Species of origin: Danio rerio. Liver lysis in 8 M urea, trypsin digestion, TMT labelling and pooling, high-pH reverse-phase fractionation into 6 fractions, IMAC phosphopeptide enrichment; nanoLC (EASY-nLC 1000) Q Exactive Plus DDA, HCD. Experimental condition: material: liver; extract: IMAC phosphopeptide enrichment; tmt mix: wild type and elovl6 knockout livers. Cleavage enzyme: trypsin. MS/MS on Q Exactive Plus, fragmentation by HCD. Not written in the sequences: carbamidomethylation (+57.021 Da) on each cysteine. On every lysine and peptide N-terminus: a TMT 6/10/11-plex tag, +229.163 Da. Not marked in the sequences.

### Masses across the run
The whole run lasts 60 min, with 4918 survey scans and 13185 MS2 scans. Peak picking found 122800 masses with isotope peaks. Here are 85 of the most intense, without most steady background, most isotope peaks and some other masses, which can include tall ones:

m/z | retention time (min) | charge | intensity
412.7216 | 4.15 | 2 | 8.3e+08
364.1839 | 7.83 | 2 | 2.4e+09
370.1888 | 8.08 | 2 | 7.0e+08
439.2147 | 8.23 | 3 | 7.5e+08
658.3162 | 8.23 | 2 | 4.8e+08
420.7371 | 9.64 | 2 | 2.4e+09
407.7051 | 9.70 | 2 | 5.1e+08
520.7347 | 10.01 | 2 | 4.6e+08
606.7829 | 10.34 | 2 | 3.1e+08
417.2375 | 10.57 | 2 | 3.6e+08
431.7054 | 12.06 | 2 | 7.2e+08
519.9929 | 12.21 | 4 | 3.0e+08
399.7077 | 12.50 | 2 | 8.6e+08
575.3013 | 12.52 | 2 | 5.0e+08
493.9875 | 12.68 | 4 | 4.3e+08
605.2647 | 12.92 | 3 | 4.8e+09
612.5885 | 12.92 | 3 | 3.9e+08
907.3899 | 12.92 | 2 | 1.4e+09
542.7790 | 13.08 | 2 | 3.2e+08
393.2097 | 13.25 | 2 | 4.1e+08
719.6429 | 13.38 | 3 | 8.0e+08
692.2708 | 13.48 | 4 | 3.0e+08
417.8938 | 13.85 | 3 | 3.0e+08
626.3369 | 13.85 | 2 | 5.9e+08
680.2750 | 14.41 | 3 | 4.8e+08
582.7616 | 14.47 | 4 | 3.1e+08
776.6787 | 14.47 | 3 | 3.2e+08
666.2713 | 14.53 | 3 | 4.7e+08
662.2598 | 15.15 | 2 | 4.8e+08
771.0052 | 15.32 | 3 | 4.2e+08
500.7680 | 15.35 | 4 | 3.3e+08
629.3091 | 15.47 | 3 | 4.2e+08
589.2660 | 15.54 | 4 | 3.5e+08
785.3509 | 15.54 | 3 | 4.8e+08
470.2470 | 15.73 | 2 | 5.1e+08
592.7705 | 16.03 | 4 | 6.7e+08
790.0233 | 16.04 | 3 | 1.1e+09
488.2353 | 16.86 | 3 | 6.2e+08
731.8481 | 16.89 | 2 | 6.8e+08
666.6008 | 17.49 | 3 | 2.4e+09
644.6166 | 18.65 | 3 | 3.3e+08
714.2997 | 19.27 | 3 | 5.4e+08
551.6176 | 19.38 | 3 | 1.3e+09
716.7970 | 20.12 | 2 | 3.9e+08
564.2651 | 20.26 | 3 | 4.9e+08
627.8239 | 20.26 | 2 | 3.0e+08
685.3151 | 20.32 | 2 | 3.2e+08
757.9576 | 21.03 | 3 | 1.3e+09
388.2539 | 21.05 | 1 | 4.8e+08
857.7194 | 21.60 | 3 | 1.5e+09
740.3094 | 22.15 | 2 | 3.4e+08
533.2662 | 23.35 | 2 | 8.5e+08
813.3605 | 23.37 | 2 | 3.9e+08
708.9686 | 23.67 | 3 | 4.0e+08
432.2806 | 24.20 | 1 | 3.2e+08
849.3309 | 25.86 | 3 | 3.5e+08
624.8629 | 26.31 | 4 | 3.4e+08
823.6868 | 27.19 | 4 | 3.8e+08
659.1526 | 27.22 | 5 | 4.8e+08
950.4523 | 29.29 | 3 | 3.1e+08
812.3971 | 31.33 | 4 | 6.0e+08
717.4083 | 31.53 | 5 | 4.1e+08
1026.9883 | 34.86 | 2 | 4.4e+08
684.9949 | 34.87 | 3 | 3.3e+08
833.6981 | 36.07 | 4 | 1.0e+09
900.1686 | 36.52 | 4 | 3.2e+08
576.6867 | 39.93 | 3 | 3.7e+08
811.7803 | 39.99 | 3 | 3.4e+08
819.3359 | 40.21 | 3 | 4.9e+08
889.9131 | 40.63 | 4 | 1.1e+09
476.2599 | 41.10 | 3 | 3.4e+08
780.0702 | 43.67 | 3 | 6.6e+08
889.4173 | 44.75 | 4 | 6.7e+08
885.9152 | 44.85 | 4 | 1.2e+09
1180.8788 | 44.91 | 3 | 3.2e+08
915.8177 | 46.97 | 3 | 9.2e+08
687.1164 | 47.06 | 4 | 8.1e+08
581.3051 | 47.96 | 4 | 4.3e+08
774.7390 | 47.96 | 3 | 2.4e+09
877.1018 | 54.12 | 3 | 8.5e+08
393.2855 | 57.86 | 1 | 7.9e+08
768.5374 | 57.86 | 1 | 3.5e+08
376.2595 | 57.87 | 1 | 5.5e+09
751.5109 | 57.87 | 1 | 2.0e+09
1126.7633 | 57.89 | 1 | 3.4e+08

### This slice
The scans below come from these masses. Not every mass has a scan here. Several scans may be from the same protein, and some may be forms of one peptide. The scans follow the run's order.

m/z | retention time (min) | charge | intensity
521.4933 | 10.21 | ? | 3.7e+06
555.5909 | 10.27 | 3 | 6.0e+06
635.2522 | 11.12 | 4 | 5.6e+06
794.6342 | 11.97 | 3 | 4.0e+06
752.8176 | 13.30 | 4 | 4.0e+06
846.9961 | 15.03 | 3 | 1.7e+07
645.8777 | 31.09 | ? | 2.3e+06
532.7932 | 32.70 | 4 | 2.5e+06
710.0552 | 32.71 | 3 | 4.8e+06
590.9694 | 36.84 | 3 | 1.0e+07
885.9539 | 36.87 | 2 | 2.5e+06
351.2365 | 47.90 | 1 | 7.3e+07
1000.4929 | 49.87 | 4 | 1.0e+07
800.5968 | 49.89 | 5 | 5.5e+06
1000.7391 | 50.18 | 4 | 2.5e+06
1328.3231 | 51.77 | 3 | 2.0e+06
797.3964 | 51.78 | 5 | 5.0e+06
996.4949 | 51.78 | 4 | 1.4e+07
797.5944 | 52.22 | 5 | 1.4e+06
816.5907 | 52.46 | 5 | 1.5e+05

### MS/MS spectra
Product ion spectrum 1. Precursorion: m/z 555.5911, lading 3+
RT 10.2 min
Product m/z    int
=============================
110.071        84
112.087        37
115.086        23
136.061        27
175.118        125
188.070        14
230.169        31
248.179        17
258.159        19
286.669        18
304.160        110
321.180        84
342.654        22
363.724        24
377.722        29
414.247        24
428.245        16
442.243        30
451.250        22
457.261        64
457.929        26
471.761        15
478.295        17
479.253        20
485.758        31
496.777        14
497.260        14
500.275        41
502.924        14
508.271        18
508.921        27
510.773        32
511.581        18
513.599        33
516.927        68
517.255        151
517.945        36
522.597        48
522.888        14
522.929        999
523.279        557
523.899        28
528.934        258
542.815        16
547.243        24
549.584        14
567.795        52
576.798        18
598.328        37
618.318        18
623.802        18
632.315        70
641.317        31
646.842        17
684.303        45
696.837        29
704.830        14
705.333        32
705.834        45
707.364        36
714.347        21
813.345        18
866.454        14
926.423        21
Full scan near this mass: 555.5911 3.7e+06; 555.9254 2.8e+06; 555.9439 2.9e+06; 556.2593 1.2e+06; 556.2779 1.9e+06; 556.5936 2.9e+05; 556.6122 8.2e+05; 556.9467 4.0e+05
Candidate sequences: {"ERGS(+79.97)LEHNEER": 0.99}
Protein: Uncharacterized protein ccdc136b isoform X1 (ccdc136b, A0A8M2BBU7)
Explained peaks:
- 175.118: y1 +R
- 304.160: y2 +E
- 547.243: y4 +NE
- 684.303: y5 +H
- 342.654: y5(2+)
- 813.345: y6 +E
- 926.423: y7 +L
- 258.159: b2(2+) +ER
- 286.669: b3(2+) +G
- 321.180: b4-H3PO4(2+)
- 377.722: b5-H3PO4(2+)
- 442.243: b6-H3PO4(2+)
- 510.773: b7-H3PO4(2+)
- 567.795: b8-H3PO4(2+)
- 632.315: b9-H3PO4(2+)
- 696.837: b10-H3PO4(2+)
- 522.929: parent-H3PO4(3+)
- 549.584: parent-H2O(3+)
- 110.071: immonium H
- 112.087: immonium R-NH3
- 230.169: intact tag

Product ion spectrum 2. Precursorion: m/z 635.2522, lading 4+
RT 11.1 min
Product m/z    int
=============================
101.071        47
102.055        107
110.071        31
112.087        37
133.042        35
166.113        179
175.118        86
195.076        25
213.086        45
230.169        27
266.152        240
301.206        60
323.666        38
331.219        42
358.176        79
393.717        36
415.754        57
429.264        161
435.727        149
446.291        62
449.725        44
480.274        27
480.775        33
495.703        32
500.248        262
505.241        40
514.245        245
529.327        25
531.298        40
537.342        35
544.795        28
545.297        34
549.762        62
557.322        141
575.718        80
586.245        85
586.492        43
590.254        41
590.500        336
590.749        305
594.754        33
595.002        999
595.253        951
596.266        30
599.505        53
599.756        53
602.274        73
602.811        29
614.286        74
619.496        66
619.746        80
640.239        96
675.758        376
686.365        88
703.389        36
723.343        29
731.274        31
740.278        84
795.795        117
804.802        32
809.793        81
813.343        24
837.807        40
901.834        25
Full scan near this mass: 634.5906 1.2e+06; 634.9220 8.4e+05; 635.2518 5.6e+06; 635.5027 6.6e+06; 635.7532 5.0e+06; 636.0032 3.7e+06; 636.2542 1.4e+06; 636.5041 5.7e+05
Candidate sequences: {"AQQEMEEAECCES(+79.97)DAERR selected as M+1": 0.99}
Protein: Bile salt export pump (abcb11b, A0A8M1RNN7)
Explained peaks:
- 175.118: y1 +R
- 331.219: y2 +R
- 166.113: y2(2+)
- 531.298: y4 +AE
- 266.152: y4(2+)
- 323.666: y5(2+) +D
- 301.206: b1 +A
- 429.264: b2 +Q
- 557.322: b3 +Q
- 686.365: b4 +E
- 358.176: y6-H3PO4(2+)
- 529.327: a3
- 101.071: immonium Q
- 102.055: immonium E
- 112.087: immonium R-NH3
- 133.042: immonium C(cam)
- 230.169: intact tag

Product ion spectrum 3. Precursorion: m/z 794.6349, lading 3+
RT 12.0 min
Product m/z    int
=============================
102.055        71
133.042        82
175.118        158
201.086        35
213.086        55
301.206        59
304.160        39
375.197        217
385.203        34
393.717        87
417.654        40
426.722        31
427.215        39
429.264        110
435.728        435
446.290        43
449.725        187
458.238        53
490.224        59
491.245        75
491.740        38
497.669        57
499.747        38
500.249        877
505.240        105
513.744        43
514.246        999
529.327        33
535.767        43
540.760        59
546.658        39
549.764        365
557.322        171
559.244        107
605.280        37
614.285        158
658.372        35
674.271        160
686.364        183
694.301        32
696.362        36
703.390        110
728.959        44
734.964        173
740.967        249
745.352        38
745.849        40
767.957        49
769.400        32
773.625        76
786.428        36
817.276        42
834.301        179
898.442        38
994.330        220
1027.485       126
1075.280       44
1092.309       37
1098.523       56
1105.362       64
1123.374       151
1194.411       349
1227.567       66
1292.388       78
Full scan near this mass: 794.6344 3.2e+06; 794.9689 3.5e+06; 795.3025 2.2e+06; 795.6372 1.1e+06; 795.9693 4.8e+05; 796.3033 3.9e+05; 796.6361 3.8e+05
Candidate sequences: {"AQQEMEEAECCES(+79.97)DAER selected as M+1": 0.90}
Protein: Bile salt export pump (abcb11b, A0A8M1RNN7)
Explained peaks:
- 175.118: y1 +R
- 304.160: y2 +E
- 375.197: y3 +A
- 490.224: y4 +D
- 301.206: b1 +A
- 429.264: b2 +Q
- 557.322: b3 +Q
- 686.364: b4 +E
- 559.244: y5-H3PO4
- 529.327: a3
- 658.372: a4
- 102.055: immonium E
- 133.042: immonium C(cam)

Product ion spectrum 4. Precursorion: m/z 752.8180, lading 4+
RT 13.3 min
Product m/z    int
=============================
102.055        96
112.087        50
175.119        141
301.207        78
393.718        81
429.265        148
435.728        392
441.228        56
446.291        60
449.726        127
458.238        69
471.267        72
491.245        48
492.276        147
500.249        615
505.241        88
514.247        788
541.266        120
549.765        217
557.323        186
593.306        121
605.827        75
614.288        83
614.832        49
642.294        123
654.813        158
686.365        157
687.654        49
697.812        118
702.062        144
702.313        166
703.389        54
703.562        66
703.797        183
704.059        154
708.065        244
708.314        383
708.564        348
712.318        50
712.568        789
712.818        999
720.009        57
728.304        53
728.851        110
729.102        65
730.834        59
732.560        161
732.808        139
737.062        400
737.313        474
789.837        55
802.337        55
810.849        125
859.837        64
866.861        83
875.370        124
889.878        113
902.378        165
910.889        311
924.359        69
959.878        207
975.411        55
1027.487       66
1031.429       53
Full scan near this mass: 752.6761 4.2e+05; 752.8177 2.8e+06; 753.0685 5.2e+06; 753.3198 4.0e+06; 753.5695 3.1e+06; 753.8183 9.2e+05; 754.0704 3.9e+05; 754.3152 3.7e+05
Candidate sequences: {"AQQEMEEAECCESDAERRS(+79.97)LNR selected as M+1": 0.99}
Protein: Bile salt export pump (abcb11b, A0A8M1RNN7)
Explained peaks:
- 175.119: y1 +R
- 441.228: y6(2+)
- 541.266: y8(2+) +AE
- 642.294: y10(2+) +SD
- 301.207: b1 +A
- 429.265: b2 +Q
- 557.323: b3 +Q
- 686.365: b4 +E
- 471.267: y4-H3PO4
- 708.314: y5-NH3
- 492.276: y8-H3PO4(2+)
- 593.306: y10-H3PO4(2+)
- 697.812: y11-H2O(2+)
- 102.055: immonium E
- 112.087: immonium R-NH3

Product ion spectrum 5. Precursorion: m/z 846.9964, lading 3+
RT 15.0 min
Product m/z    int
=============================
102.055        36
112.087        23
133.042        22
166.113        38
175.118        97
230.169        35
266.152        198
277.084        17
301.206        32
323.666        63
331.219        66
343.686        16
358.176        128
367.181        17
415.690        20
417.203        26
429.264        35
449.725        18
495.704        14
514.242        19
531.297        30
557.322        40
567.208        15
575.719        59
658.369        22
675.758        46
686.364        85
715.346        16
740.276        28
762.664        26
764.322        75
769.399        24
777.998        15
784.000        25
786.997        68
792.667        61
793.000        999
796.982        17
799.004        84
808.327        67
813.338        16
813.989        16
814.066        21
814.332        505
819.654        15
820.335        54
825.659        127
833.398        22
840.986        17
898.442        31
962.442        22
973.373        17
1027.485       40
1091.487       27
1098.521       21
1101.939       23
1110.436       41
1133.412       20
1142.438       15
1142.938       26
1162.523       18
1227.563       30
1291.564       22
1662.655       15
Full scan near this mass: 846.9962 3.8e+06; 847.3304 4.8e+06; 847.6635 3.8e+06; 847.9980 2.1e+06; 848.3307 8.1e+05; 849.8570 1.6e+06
Candidate sequences: {"AQQEMEEAECCES(+79.97)DAERR selected as M+2": 0.99}
Protein: Bile salt export pump (abcb11b, A0A8M1RNN7)
Explained peaks:
- 175.118: y1 +R
- 331.219: y2 +R
- 166.113: y2(2+)
- 531.297: y4 +AE
- 266.152: y4(2+)
- 323.666: y5(2+) +D
- 301.206: b1 +A
- 429.264: b2 +Q
- 557.322: b3 +Q
- 686.364: b4 +E
- 715.346: y6-H3PO4
- 358.176: y6-H3PO4(2+)
- 658.369: a4
- 102.055: immonium E
- 112.087: immonium R-NH3
- 133.042: immonium C(cam)
- 230.169: intact tag

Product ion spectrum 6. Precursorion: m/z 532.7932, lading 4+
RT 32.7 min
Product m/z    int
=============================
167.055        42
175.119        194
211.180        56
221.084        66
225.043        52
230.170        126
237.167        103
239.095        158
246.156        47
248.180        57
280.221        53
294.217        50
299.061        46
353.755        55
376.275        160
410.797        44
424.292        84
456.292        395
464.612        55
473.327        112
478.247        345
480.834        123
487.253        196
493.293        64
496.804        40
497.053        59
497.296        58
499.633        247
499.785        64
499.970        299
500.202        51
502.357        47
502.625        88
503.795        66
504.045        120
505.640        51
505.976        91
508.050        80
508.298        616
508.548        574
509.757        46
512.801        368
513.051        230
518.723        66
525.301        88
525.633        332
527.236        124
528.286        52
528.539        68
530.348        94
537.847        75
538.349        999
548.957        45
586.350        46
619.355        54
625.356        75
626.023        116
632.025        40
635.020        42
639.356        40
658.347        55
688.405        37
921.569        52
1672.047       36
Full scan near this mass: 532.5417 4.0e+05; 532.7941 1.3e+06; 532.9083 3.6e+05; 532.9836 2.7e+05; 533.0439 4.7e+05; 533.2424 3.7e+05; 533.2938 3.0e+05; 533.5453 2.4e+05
Candidate sequences: {"KFLLDCRNS(+79.97)PIAR": 0.99}
Protein: Eukaryotic translation initiation factor 4E-binding protein 3-like (eif4ebp3l, Q98TT6)
Explained peaks:
- 175.119: y1 +R
- 246.156: y2 +A
- 456.292: y4 +PI
- 527.236: y8(2+)
- 294.217: b1(2+) +K
- 424.292: b3(2+) +FL
- 480.834: b4(2+) +L
- 538.349: b5(2+) +D
- 464.612: b7(3+) +CR
- 502.625: b8(3+) +N
- 639.356: y6-H3PO4
- 478.247: y8-H3PO4(2+)
- 518.723: y8-NH3(2+)
- 508.298: parent-H3PO4(4+)
- 528.286: parent-H2O(4+)
- 528.539: parent-NH3(4+)
- 230.170: intact tag
- 508.548: parent-H3PO4(4+) iso1

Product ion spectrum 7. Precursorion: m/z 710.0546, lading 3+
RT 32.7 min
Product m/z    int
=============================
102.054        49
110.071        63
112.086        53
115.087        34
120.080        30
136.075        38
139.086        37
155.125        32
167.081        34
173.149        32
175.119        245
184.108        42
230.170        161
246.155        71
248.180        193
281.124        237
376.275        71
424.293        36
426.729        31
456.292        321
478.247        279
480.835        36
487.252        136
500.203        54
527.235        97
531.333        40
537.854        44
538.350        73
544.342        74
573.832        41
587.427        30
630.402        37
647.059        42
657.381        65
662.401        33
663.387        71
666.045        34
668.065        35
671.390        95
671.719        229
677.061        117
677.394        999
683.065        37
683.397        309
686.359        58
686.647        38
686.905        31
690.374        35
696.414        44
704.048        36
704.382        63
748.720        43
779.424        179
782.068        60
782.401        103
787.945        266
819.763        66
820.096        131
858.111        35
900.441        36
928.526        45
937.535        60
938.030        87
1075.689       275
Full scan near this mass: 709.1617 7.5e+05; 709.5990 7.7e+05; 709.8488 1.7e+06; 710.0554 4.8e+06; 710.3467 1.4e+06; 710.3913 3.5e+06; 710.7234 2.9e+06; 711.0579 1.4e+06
The same neutral mass as scan 6, in a different charge state and at about the same time. Recurring here: that scan's b3(2+), b4(2+), b5(2+), y1, y2, y4 and y8(2+).
Candidate sequences: {"KFLLDCRNS(+79.97)PIAR": 0.99}
Protein: Eukaryotic translation initiation factor 4E-binding protein 3-like (eif4ebp3l, Q98TT6)
Explained peaks:
- 175.119: y1 +R
- 246.155: y2 +A
- 456.292: y4 +PI
- 527.235: y8(2+)
- 587.427: b1 +K
- 424.293: b3(2+) +FL
- 480.835: b4(2+) +L
- 1075.689: b5 +D
- 538.350: b5(2+)
- 696.414: b7(2+) +CR
- 478.247: y8-H3PO4(2+)
- 787.945: b9-H3PO4(2+)
- 928.526: b12-H3PO4(2+)
- 677.394: parent-H3PO4(3+)
- 704.048: parent-H2O(3+)
- 704.382: parent-NH3(3+)
- 112.086: immonium R-NH3
- 120.080: immonium F
- 230.170: intact tag

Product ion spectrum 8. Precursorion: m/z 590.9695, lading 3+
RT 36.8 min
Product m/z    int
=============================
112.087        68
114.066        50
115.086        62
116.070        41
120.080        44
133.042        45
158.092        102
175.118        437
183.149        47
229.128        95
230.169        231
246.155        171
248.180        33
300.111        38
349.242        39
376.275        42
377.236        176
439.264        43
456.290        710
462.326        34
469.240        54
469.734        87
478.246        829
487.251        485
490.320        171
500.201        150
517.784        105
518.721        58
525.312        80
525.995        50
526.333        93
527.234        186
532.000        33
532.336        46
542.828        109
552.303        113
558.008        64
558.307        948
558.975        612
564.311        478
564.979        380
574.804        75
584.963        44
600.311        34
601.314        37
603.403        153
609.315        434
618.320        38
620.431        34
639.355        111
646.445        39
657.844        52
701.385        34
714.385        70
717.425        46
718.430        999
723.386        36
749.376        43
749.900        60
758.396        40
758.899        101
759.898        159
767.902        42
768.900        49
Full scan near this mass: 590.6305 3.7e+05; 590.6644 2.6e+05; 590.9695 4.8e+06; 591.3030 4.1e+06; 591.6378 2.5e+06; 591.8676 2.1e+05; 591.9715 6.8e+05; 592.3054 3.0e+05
Compared with scan 7, the neutral mass is about 357.26 Da lighter. Shared peaks include that scan's y1, y2, y4 and y8(2+). Shifted by that mass, divided by the ion's charge: that scan's b5 to 718.430 (b4 here), b7(2+) to 517.784 (b6(2+) here).
Candidate sequences: {"FLLDCRNS(+79.97)PIAR": 0.99}
Protein: Eukaryotic translation initiation factor 4E-binding protein 3-like (eif4ebp3l, Q98TT6)
Explained peaks:
- 175.118: y1 +R
- 246.155: y2 +A
- 456.290: y4 +PI
- 527.234: y8(2+)
- 377.236: b1 +F
- 490.320: b2 +L
- 603.403: b3 +L
- 718.430: b4 +D
- 517.784: b6(2+) +CR
- 574.804: b7(2+) +N
- 158.092: y1-NH3
- 229.128: y2-NH3
- 439.264: y4-NH3
- 525.312: y5-H3PO4
- 639.355: y6-H3PO4
- 478.246: y8-H3PO4(2+)
- 518.721: y8-NH3(2+)
- 609.315: b8-H3PO4(2+)
- 657.844: b9-H3PO4(2+)
- 714.385: b10-H3PO4(2+)
- 749.900: b11-H3PO4(2+)
- 349.242: a1
- 462.326: a2
- 558.307: parent-H3PO4(3+)
- 584.963: parent-H2O(3+)
- 112.087: immonium R-NH3
- 120.080: immonium F
- 133.042: immonium C(cam)
- 230.169: intact tag

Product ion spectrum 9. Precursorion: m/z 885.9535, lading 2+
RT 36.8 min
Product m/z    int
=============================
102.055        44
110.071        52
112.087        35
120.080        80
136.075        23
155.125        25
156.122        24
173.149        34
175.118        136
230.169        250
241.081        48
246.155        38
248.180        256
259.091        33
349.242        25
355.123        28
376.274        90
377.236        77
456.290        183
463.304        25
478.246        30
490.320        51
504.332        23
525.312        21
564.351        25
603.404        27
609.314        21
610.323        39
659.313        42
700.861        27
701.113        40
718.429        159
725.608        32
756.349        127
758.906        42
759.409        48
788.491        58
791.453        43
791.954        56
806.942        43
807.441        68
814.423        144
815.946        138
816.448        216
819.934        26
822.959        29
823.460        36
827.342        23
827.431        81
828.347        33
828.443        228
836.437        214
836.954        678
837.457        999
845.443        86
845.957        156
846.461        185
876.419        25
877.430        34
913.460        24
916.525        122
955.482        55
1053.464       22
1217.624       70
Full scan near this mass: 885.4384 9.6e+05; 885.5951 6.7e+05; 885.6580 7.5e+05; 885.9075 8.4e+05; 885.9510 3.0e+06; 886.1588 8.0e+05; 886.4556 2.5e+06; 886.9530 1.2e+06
Same neutral mass as scan 8, at another charge and at about the same time. Recurring here: scan 8's b1, b2, b3, b4, y1, y2 and y4.
Candidate sequences: {"FLLDCRNS(+79.97)PIAR": 0.99}
Protein: Eukaryotic translation initiation factor 4E-binding protein 3-like (eif4ebp3l, Q98TT6)
Explained peaks:
- 175.118: y1 +R
- 246.155: y2 +A
- 456.290: y4 +PI
- 1053.464: y8
- 377.236: b1 +F
- 490.320: b2 +L
- 603.404: b3 +L
- 718.429: b4 +D
- 525.312: y5-H3PO4
- 955.482: y8-H3PO4
- 478.246: y8-H3PO4(2+)
- 1217.624: b8-H3PO4
- 609.314: b8-H3PO4(2+)
- 349.242: a1
- 836.954: parent-H3PO4(2+)
- 877.430: parent-NH3(2+)
- 112.087: immonium R-NH3
- 120.080: immonium F
- 230.169: intact tag
- 837.457: parent-H3PO4(2+) iso1

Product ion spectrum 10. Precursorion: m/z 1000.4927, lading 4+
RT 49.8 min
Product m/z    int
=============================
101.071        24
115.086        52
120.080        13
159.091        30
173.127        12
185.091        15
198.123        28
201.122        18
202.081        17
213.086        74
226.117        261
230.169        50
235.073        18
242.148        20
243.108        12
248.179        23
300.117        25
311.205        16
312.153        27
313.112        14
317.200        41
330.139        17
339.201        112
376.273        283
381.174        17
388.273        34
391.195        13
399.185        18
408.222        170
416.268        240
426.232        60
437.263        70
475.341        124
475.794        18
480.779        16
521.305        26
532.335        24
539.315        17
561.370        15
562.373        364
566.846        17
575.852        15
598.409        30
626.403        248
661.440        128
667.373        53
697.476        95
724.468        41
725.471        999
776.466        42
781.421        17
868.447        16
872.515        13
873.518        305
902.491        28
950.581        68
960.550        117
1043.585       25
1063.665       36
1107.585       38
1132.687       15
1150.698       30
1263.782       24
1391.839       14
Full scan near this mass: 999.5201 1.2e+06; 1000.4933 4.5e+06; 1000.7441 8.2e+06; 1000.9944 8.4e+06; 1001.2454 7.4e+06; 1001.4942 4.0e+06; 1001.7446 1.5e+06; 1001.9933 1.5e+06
Candidate sequences: {"SVPLVPQLSLQNS(+79.97)QTSNANDWSSEM(+15.99)SPDVSVK": 0.30, "SVPLVPQLSLQNSQTSNANDWS(+79.97)SEM(+15.99)SPDVSVK": 0.20, "SVPLVPQLSLQNSQTS(+79.97)NANDWSSEM(+15.99)SPDVSVK": 0.20, "SVPLVPQLSLQNSQTSNANDWSS(+79.97)EM(+15.99)SPDVSVK": 0.15}
Protein: Vitellogenin 6 precursor (vtg6, A0A8M1NG90)
Explained peaks for the first candidate:
- 376.273: y1 +K
- 475.341: y2 +V
- 562.373: y3 +S
- 661.440: y4 +V
- 776.466: y5 +D
- 873.518: y6 +P
- 437.263: y6(2+)
- 960.550: y7 +S
- 480.779: y7(2+)
- 1107.585: y8 +M(+15.99)
- 317.200: b1 +S
- 416.268: b2 +V
- 626.403: b4 +PL
- 725.471: b5 +V
- 950.581: b7 +PQ
- 1063.665: b8 +L
- 1150.698: b9 +S
- 1263.782: b10 +L
- 1391.839: b11 +Q
- 1043.585: y8-CH4SO
- 1132.687: b9-H2O
- 388.273: a2
- 598.409: a4
- 697.476: a5
- 173.127: int. LS-CO
- 185.091: int. SP
- 198.123: int. PQ-CO
- 201.122: int. LS
- 202.081: int. SN
- 213.086: int. PD
- 226.117: int. PQ
- 235.073: int. M(+15.99)S
- 242.148: int. QL
- 243.108: int. QN
- 300.117: int. SPD
- 312.153: int. PDV
- 339.201: int. PQL
- 399.185: int. SPDV
- 426.232: int. PQLS
- 539.315: int. PQLSL
- 667.373: int. PQLSLQ
- 101.071: immonium Q
- 159.091: immonium W
- 230.169: intact tag

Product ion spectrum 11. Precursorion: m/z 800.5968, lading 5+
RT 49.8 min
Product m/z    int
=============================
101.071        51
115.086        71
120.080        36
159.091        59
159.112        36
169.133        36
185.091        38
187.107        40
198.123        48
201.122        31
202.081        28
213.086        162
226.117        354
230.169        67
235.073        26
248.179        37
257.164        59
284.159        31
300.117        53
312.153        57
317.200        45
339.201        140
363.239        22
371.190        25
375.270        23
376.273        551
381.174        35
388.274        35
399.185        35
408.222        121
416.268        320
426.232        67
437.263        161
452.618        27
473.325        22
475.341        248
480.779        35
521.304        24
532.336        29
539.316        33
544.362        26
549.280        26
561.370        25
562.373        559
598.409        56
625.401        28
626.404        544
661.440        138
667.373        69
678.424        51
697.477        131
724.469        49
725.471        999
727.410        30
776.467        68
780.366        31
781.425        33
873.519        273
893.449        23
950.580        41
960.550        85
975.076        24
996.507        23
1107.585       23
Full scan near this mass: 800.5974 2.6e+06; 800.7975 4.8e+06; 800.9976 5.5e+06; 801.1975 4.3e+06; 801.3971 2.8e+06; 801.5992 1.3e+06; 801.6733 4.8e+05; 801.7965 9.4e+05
Candidate sequences: {"SVPLVPQLS(+79.97)LQNSQTSNANDWSSEM(+15.99)SPDVSVK": 0.25, "SVPLVPQLSLQNS(+79.97)QTSNANDWSSEM(+15.99)SPDVSVK": 0.15, "SVPLVPQLSLQNSQTS(+79.97)NANDWSSEM(+15.99)SPDVSVK": 0.15, "SVPLVPQLSLQNSQTSNANDWS(+79.97)SEM(+15.99)SPDVSVK": 0.15}
Protein: Vitellogenin 6 precursor (vtg6, A0A8M1NG90), if the peptide is right
Explained peaks for the first candidate:
- 376.273: y1 +K
- 475.341: y2 +V
- 562.373: y3 +S
- 661.440: y4 +V
- 776.467: y5 +D
- 873.519: y6 +P
- 437.263: y6(2+)
- 960.550: y7 +S
- 480.779: y7(2+)
- 1107.585: y8 +M(+15.99)
- 317.200: b1 +S
- 416.268: b2 +V
- 626.404: b4 +PL
- 725.471: b5 +V
- 950.580: b7 +PQ
- 544.362: y3-H2O
- 388.274: a2
- 598.409: a4
- 697.477: a5
- 159.112: int. VS-CO
- 185.091: int. SP
- 187.107: int. VS
- 198.123: int. PQ-CO
- 202.081: int. NS
- 213.086: int. PD
- 226.117: int. PQ
- 235.073: int. M(+15.99)S
- 300.117: int. SPD
- 312.153: int. PDV
- 339.201: int. PQL
- 399.185: int. SPDV
- 101.071: immonium Q
- 159.091: immonium W
- 230.169: intact tag

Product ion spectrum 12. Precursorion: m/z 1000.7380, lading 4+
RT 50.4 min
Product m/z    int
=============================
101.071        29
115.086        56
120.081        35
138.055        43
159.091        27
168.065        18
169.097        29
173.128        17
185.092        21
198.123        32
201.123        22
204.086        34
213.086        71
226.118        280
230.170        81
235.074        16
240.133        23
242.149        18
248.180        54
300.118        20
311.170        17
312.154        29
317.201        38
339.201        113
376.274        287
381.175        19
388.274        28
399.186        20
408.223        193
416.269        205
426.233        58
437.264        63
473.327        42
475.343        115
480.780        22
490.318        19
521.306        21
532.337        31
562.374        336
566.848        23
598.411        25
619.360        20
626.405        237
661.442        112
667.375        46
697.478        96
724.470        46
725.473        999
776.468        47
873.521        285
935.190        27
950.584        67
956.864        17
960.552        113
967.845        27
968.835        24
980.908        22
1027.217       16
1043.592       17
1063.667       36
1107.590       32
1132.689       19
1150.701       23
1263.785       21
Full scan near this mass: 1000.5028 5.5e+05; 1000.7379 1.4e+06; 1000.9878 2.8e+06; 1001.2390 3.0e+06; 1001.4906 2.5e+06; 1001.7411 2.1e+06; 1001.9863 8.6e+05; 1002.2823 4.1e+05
Candidate sequences: {"SVPLVPQLSLQNSQTS(+79.97)NANDWSSEM(+15.99)SPDVSVK selected as M+1": 0.15, "SVPLVPQLSLQNSQTSNANDWS(+79.97)SEM(+15.99)SPDVSVK selected as M+1": 0.15, "SVPLVPQLSLQNS(+79.97)QTSNANDWSSEM(+15.99)SPDVSVK selected as M+1": 0.15, "SVPLVPQLSLQN(+0.98)S(+79.97)QTSNANDWSSEM(+15.99)SPDVSVK": 0.10}
Protein: Vitellogenin 6 precursor (vtg6, A0A8M1NG90), if the peptide is right
Explained peaks for the first candidate:
- 376.274: y1 +K
- 475.343: y2 +V
- 562.374: y3 +S
- 661.442: y4 +V
- 776.468: y5 +D
- 873.521: y6 +P
- 437.264: y6(2+)
- 960.552: y7 +S
- 480.780: y7(2+)
- 1107.590: y8 +M(+15.99)
- 317.201: b1 +S
- 416.269: b2 +V
- 626.405: b4 +PL
- 725.473: b5 +V
- 950.584: b7 +PQ
- 1063.667: b8 +L
- 1150.701: b9 +S
- 1263.785: b10 +L
- 1043.592: y8-CH4SO
- 1132.689: b9-H2O
- 388.274: a2
- 598.411: a4
- 697.478: a5
- 173.128: int. LS-CO
- 185.092: int. SP
- 198.123: int. PQ-CO
- 201.123: int. LS
- 213.086: int. PD
- 226.118: int. PQ
- 235.074: int. M(+15.99)S
- 242.149: int. QL
- 300.118: int. SPD
- 312.154: int. PDV
- 339.201: int. PQL
- 399.186: int. SPDV
- 426.233: int. PQLS
- 667.375: int. PQLSLQ
- 101.071: immonium Q
- 159.091: immonium W
- 230.170: intact tag

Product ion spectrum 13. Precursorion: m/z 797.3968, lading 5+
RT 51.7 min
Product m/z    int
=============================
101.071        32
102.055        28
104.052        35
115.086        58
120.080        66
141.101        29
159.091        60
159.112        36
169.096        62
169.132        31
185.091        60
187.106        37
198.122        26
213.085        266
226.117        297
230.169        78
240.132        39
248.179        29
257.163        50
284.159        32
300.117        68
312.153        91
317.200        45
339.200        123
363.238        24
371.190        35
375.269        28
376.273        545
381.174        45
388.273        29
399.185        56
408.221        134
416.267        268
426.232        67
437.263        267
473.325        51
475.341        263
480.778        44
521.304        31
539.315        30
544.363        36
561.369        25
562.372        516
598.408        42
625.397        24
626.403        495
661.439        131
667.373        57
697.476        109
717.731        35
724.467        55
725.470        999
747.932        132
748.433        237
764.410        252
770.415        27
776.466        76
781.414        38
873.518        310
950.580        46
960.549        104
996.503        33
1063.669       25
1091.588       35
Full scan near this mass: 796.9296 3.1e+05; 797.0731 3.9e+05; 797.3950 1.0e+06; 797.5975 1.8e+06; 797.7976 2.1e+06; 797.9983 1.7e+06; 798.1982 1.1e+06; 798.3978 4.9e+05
Candidate sequences: {"SVPLVPQLS(+79.97)LQNSQTSNANDWSSEMSPDVSVK": 0.30, "SVPLVPQLSLQNS(+79.97)QTSNANDWSSEMSPDVSVK": 0.15, "SVPLVPQLSLQNSQTS(+79.97)NANDWSSEMSPDVSVK": 0.15, "SVPLVPQLSLQNSQTSNANDWS(+79.97)SEMSPDVSVK": 0.15}
Protein: Vitellogenin 6 precursor (vtg6, A0A8M1NG90), if the peptide is right
Explained peaks for the first candidate:
- 376.273: y1 +K
- 475.341: y2 +V
- 562.372: y3 +S
- 661.439: y4 +V
- 776.466: y5 +D
- 873.518: y6 +P
- 437.263: y6(2+)
- 960.549: y7 +S
- 480.778: y7(2+)
- 1091.588: y8 +M
- 317.200: b1 +S
- 416.267: b2 +V
- 626.403: b4 +PL
- 725.470: b5 +V
- 950.580: b7 +PQ
- 1063.669: b8 +L
- 544.363: y3-H2O
- 388.273: a2
- 598.408: a4
- 697.476: a5
- 159.112: int. VS-CO
- 169.096: int. VS-H2O
- 185.091: int. SP
- 187.106: int. VS
- 198.122: int. PQ-CO
- 213.085: int. PD
- 226.117: int. PQ
- 300.117: int. SPD
- 312.153: int. PDV
- 339.200: int. PQL
- 399.185: int. SPDV
- 101.071: immonium Q
- 102.055: immonium E
- 104.052: immonium M
- 159.091: immonium W
- 230.169: intact tag

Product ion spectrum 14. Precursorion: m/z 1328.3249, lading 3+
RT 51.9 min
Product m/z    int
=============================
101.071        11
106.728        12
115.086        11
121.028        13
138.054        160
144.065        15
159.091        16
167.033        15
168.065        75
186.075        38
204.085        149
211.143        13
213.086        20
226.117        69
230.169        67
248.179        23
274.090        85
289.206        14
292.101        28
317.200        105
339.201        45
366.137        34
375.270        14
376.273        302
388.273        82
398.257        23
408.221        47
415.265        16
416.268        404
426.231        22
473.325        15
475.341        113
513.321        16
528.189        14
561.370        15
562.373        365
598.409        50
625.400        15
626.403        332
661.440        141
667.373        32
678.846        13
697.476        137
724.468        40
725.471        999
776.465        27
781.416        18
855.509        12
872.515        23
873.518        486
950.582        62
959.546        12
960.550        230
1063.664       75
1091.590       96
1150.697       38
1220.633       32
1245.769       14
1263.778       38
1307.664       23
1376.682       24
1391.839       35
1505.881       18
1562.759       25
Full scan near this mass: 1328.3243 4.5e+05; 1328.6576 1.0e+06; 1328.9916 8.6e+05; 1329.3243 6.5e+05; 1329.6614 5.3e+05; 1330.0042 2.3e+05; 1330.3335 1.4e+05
Candidate sequences: {"SVPLVPQLSLQNSQTSNANDWS(+79.97)SEMSPDVSVK": 0.70, "SVPLVPQLSLQNS(+79.97)QTSNANDWSSEMSPDVSVK": 0.10, "SVPLVPQLSLQNSQTS(+79.97)NANDWSSEMSPDVSVK": 0.10}
Protein: Vitellogenin 6 precursor (vtg6, A0A8M1NG90)
Explained peaks for the first candidate:
- 376.273: y1 +K
- 475.341: y2 +V
- 562.373: y3 +S
- 661.440: y4 +V
- 776.465: y5 +D
- 873.518: y6 +P
- 960.550: y7 +S
- 1091.590: y8 +M
- 1220.633: y9 +E
- 1307.664: y10 +S
- 317.200: b1 +S
- 416.268: b2 +V
- 513.321: b3 +P
- 626.403: b4 +L
- 725.471: b5 +V
- 950.582: b7 +PQ
- 1063.664: b8 +L
- 1150.697: b9 +S
- 1263.778: b10 +L
- 1391.839: b11 +Q
- 1505.881: b12 +N
- 855.509: y6-H2O
- 1376.682: y11-H3PO4
- 1562.759: y12-H3PO4
- 398.257: b2-H2O
- 1245.769: b10-H2O
- 289.206: a1
- 388.273: a2
- 598.409: a4
- 697.476: a5
- 211.143: int. PL
- 213.086: int. PD
- 226.117: int. PQ
- 339.201: int. PQL
- 426.231: int. PQLS
- 667.373: int. PQLSLQ
- 101.071: immonium Q
- 159.091: immonium W
- 230.169: intact tag

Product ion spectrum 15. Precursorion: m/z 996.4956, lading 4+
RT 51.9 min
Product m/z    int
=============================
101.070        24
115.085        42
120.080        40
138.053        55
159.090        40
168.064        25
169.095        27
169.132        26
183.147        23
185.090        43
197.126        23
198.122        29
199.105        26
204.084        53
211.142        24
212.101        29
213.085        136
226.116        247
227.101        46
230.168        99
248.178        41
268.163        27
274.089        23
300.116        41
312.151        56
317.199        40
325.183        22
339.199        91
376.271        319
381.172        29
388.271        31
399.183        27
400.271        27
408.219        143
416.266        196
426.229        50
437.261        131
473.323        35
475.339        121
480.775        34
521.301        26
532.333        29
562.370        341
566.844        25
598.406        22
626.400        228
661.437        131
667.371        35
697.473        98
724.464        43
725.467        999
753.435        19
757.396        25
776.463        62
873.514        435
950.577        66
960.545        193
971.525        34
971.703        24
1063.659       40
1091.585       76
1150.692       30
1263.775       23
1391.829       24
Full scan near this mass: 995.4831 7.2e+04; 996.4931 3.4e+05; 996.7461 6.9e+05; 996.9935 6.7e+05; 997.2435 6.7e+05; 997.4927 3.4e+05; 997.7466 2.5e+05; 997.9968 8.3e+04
Candidate sequences: {"SVPLVPQLSLQNSQTS(+79.97)NANDWSSEMSPDVSVK": 0.25, "SVPLVPQLSLQNSQTSNANDWS(+79.97)SEMSPDVSVK": 0.25, "SVPLVPQLSLQNS(+79.97)QTSNANDWSSEMSPDVSVK": 0.20, "SVPLVPQLSLQNSQTSNANDWSS(+79.97)EMSPDVSVK": 0.20}
Protein: Vitellogenin 6 precursor (vtg6, A0A8M1NG90)
Explained peaks for the first candidate:
- 376.271: y1 +K
- 475.339: y2 +V
- 562.370: y3 +S
- 661.437: y4 +V
- 776.463: y5 +D
- 873.514: y6 +P
- 437.261: y6(2+)
- 960.545: y7 +S
- 480.775: y7(2+)
- 1091.585: y8 +M
- 317.199: b1 +S
- 416.266: b2 +V
- 626.400: b4 +PL
- 725.467: b5 +V
- 950.577: b7 +PQ
- 1063.659: b8 +L
- 1150.692: b9 +S
- 1263.775: b10 +L
- 1391.829: b11 +Q
- 388.271: a2
- 598.406: a4
- 697.473: a5
- 169.132: int. VP-CO
- 183.147: int. PL-CO
- 185.090: int. SP
- 197.126: int. VP
- 198.122: int. PQ-CO
- 211.142: int. PL
- 213.085: int. PD
- 226.116: int. PQ
- 300.116: int. SPD
- 312.151: int. PDV
- 325.183: int. VPQ
- 339.199: int. PQL
- 399.183: int. SPDV
- 426.229: int. PQLS
- 667.371: int. PQLSLQ
- 101.070: immonium Q
- 159.090: immonium W
- 230.168: intact tag

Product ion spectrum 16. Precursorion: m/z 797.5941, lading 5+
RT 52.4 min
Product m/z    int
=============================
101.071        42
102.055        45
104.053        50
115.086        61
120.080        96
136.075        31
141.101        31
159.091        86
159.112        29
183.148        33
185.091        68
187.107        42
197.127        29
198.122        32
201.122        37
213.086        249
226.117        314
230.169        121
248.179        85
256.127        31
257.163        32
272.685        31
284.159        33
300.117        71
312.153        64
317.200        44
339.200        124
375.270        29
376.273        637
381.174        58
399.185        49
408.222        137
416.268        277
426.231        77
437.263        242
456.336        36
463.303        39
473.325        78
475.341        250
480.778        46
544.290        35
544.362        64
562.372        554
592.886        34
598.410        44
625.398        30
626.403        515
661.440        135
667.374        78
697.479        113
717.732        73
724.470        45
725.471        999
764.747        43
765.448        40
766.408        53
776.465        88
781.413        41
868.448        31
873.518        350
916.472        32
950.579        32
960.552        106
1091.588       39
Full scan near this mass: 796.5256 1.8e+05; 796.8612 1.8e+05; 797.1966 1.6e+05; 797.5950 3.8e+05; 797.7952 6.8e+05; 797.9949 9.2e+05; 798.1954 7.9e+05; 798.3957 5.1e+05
Candidate sequences: {"SVPLVPQLS(+79.97)LQNSQTSNANDWSSEMSPDVSVK selected as M+1": 0.25, "SVPLVPQLSLQNS(+79.97)QTSNANDWSSEMSPDVSVK selected as M+1": 0.10, "SVPLVPQLSLQNSQTS(+79.97)NANDWSSEMSPDVSVK selected as M+1": 0.10, "SVPLVPQLSLQNSQTSNANDWS(+79.97)SEMSPDVSVK selected as M+1": 0.10}
Protein: Vitellogenin 6 precursor (vtg6, A0A8M1NG90), if the peptide is right
Explained peaks for the first candidate:
- 376.273: y1 +K
- 475.341: y2 +V
- 562.372: y3 +S
- 661.440: y4 +V
- 776.465: y5 +D
- 873.518: y6 +P
- 437.263: y6(2+)
- 960.552: y7 +S
- 480.778: y7(2+)
- 1091.588: y8 +M
- 317.200: b1 +S
- 416.268: b2 +V
- 626.403: b4 +PL
- 725.471: b5 +V
- 950.579: b7 +PQ
- 544.362: y3-H2O
- 272.685: y3-H2O(2+)
- 598.410: a4
- 697.479: a5
- 159.112: int. VS-CO
- 185.091: int. SP
- 187.107: int. VS
- 197.127: int. VP
- 198.122: int. PQ-CO
- 213.086: int. PD
- 226.117: int. PQ
- 300.117: int. SPD
- 312.153: int. PDV
- 339.200: int. PQL
- 399.185: int. SPDV
- 101.071: immonium Q
- 102.055: immonium E
- 104.053: immonium M
- 159.091: immonium W
- 230.169: intact tag

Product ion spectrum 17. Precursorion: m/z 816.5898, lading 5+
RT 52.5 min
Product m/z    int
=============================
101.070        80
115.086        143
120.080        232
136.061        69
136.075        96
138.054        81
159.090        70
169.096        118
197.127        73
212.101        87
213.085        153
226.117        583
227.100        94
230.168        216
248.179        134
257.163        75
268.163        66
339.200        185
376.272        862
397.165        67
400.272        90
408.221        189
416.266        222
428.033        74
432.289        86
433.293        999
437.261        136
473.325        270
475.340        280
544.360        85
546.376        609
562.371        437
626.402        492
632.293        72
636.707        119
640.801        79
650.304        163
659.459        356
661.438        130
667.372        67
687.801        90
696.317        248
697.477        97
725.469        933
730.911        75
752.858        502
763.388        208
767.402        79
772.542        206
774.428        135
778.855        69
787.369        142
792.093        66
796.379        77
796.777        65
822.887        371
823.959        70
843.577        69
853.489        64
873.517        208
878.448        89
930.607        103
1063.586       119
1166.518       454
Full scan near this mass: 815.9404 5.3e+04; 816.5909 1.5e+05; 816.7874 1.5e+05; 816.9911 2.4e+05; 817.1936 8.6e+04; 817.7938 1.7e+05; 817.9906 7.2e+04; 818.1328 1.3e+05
Candidate sequences: {"SVPLVPQLS(+79.97)LQNSQTSNANDWSSEM(+15.99)S(+79.97)PDVSVK": 0.15, "SVPLVPQLS(+79.97)LQNS(+79.97)QTSNANDWSSEM(+15.99)SPDVSVK": 0.15, "SVPLVPQLS(+79.97)LQNSQTS(+79.97)NANDWSSEM(+15.99)SPDVSVK": 0.10, "SVPLVPQLS(+79.97)LQNSQTSNANDWS(+79.97)SEM(+15.99)SPDVSVK": 0.10}
Protein: Vitellogenin 6 precursor (vtg6, A0A8M1NG90), if the peptide is right
Explained peaks for the first candidate:
- 376.272: y1 +K
- 475.340: y2 +V
- 562.371: y3 +S
- 661.438: y4 +V
- 873.517: y6 +PD
- 437.261: y6(2+)
- 416.266: b2 +SV
- 626.402: b4 +PL
- 725.469: b5 +V
- 544.360: y3-H2O
- 697.477: a5
- 339.200: int. PQL
- 101.070: immonium Q
- 159.090: immonium W
- 230.168: intact tag

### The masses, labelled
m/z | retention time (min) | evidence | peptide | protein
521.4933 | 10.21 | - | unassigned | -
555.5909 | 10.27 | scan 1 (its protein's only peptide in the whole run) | ERGS(+79.97)LEHNEER | ccdc136b (rests on one peptide)
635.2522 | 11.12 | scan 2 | AQQEMEEAECCES(+79.97)DAERR selected as M+1 | abcb11b
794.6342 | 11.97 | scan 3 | AQQEMEEAECCES(+79.97)DAER selected as M+1 | abcb11b
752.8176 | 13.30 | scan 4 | AQQEMEEAECCESDAERRS(+79.97)LNR selected as M+1 | abcb11b
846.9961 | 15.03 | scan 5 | AQQEMEEAECCES(+79.97)DAERR selected as M+2 | abcb11b
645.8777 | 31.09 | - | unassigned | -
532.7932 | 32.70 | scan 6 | KFLLDCRNS(+79.97)PIAR | eif4ebp3l
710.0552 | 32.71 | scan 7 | KFLLDCRNS(+79.97)PIAR | eif4ebp3l
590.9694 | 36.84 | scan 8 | FLLDCRNS(+79.97)PIAR | eif4ebp3l
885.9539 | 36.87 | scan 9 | FLLDCRNS(+79.97)PIAR | eif4ebp3l
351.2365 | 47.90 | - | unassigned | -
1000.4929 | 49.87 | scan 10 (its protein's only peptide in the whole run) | SVPLVPQLSLQNS(+79.97)QTSNANDWSSEM(+15.99)SPDVSVK (site uncertain) | vtg6 (rests on one peptide)
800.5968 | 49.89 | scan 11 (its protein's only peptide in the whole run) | SVPLVPQLS(+79.97)LQNSQTSNANDWSSEM(+15.99)SPDVSVK (only a guess) | vtg6, if the peptide is right (rests on one peptide)
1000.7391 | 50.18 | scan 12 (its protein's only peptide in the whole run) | SVPLVPQLSLQNSQTS(+79.97)NANDWSSEM(+15.99)SPDVSVK selected as M+1 (only a guess) | vtg6, if the peptide is right (rests on one peptide)
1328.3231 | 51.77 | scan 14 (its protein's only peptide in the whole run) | SVPLVPQLSLQNSQTSNANDWS(+79.97)SEMSPDVSVK (site uncertain) | vtg6 (rests on one peptide)
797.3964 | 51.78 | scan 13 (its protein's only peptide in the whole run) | SVPLVPQLS(+79.97)LQNSQTSNANDWSSEMSPDVSVK (only a guess) | vtg6, if the peptide is right (rests on one peptide)
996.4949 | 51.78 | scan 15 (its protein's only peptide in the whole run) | SVPLVPQLSLQNSQTS(+79.97)NANDWSSEMSPDVSVK (site uncertain) | vtg6 (rests on one peptide)
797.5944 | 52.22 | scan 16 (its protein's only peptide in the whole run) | SVPLVPQLS(+79.97)LQNSQTSNANDWSSEMSPDVSVK selected as M+1 (only a guess) | vtg6, if the peptide is right (rests on one peptide)
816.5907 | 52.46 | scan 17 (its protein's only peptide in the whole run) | SVPLVPQLS(+79.97)LQNSQTSNANDWSSEM(+15.99)S(+79.97)PDVSVK (only a guess) | vtg6, if the peptide is right (rests on one peptide)

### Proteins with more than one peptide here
- Scans 2, 3, 4 and 5: 3 peptides of Bile salt export pump (abcb11b, A0A8M1RNN7). These scans cover residues 679-700 of its 1348 residues.
- Scans 6, 7, 8 and 9: 2 peptides of Eukaryotic translation initiation factor 4E-binding protein 3-like (eif4ebp3l, Q98TT6). These scans cover residues 53-65 of its 112 residues.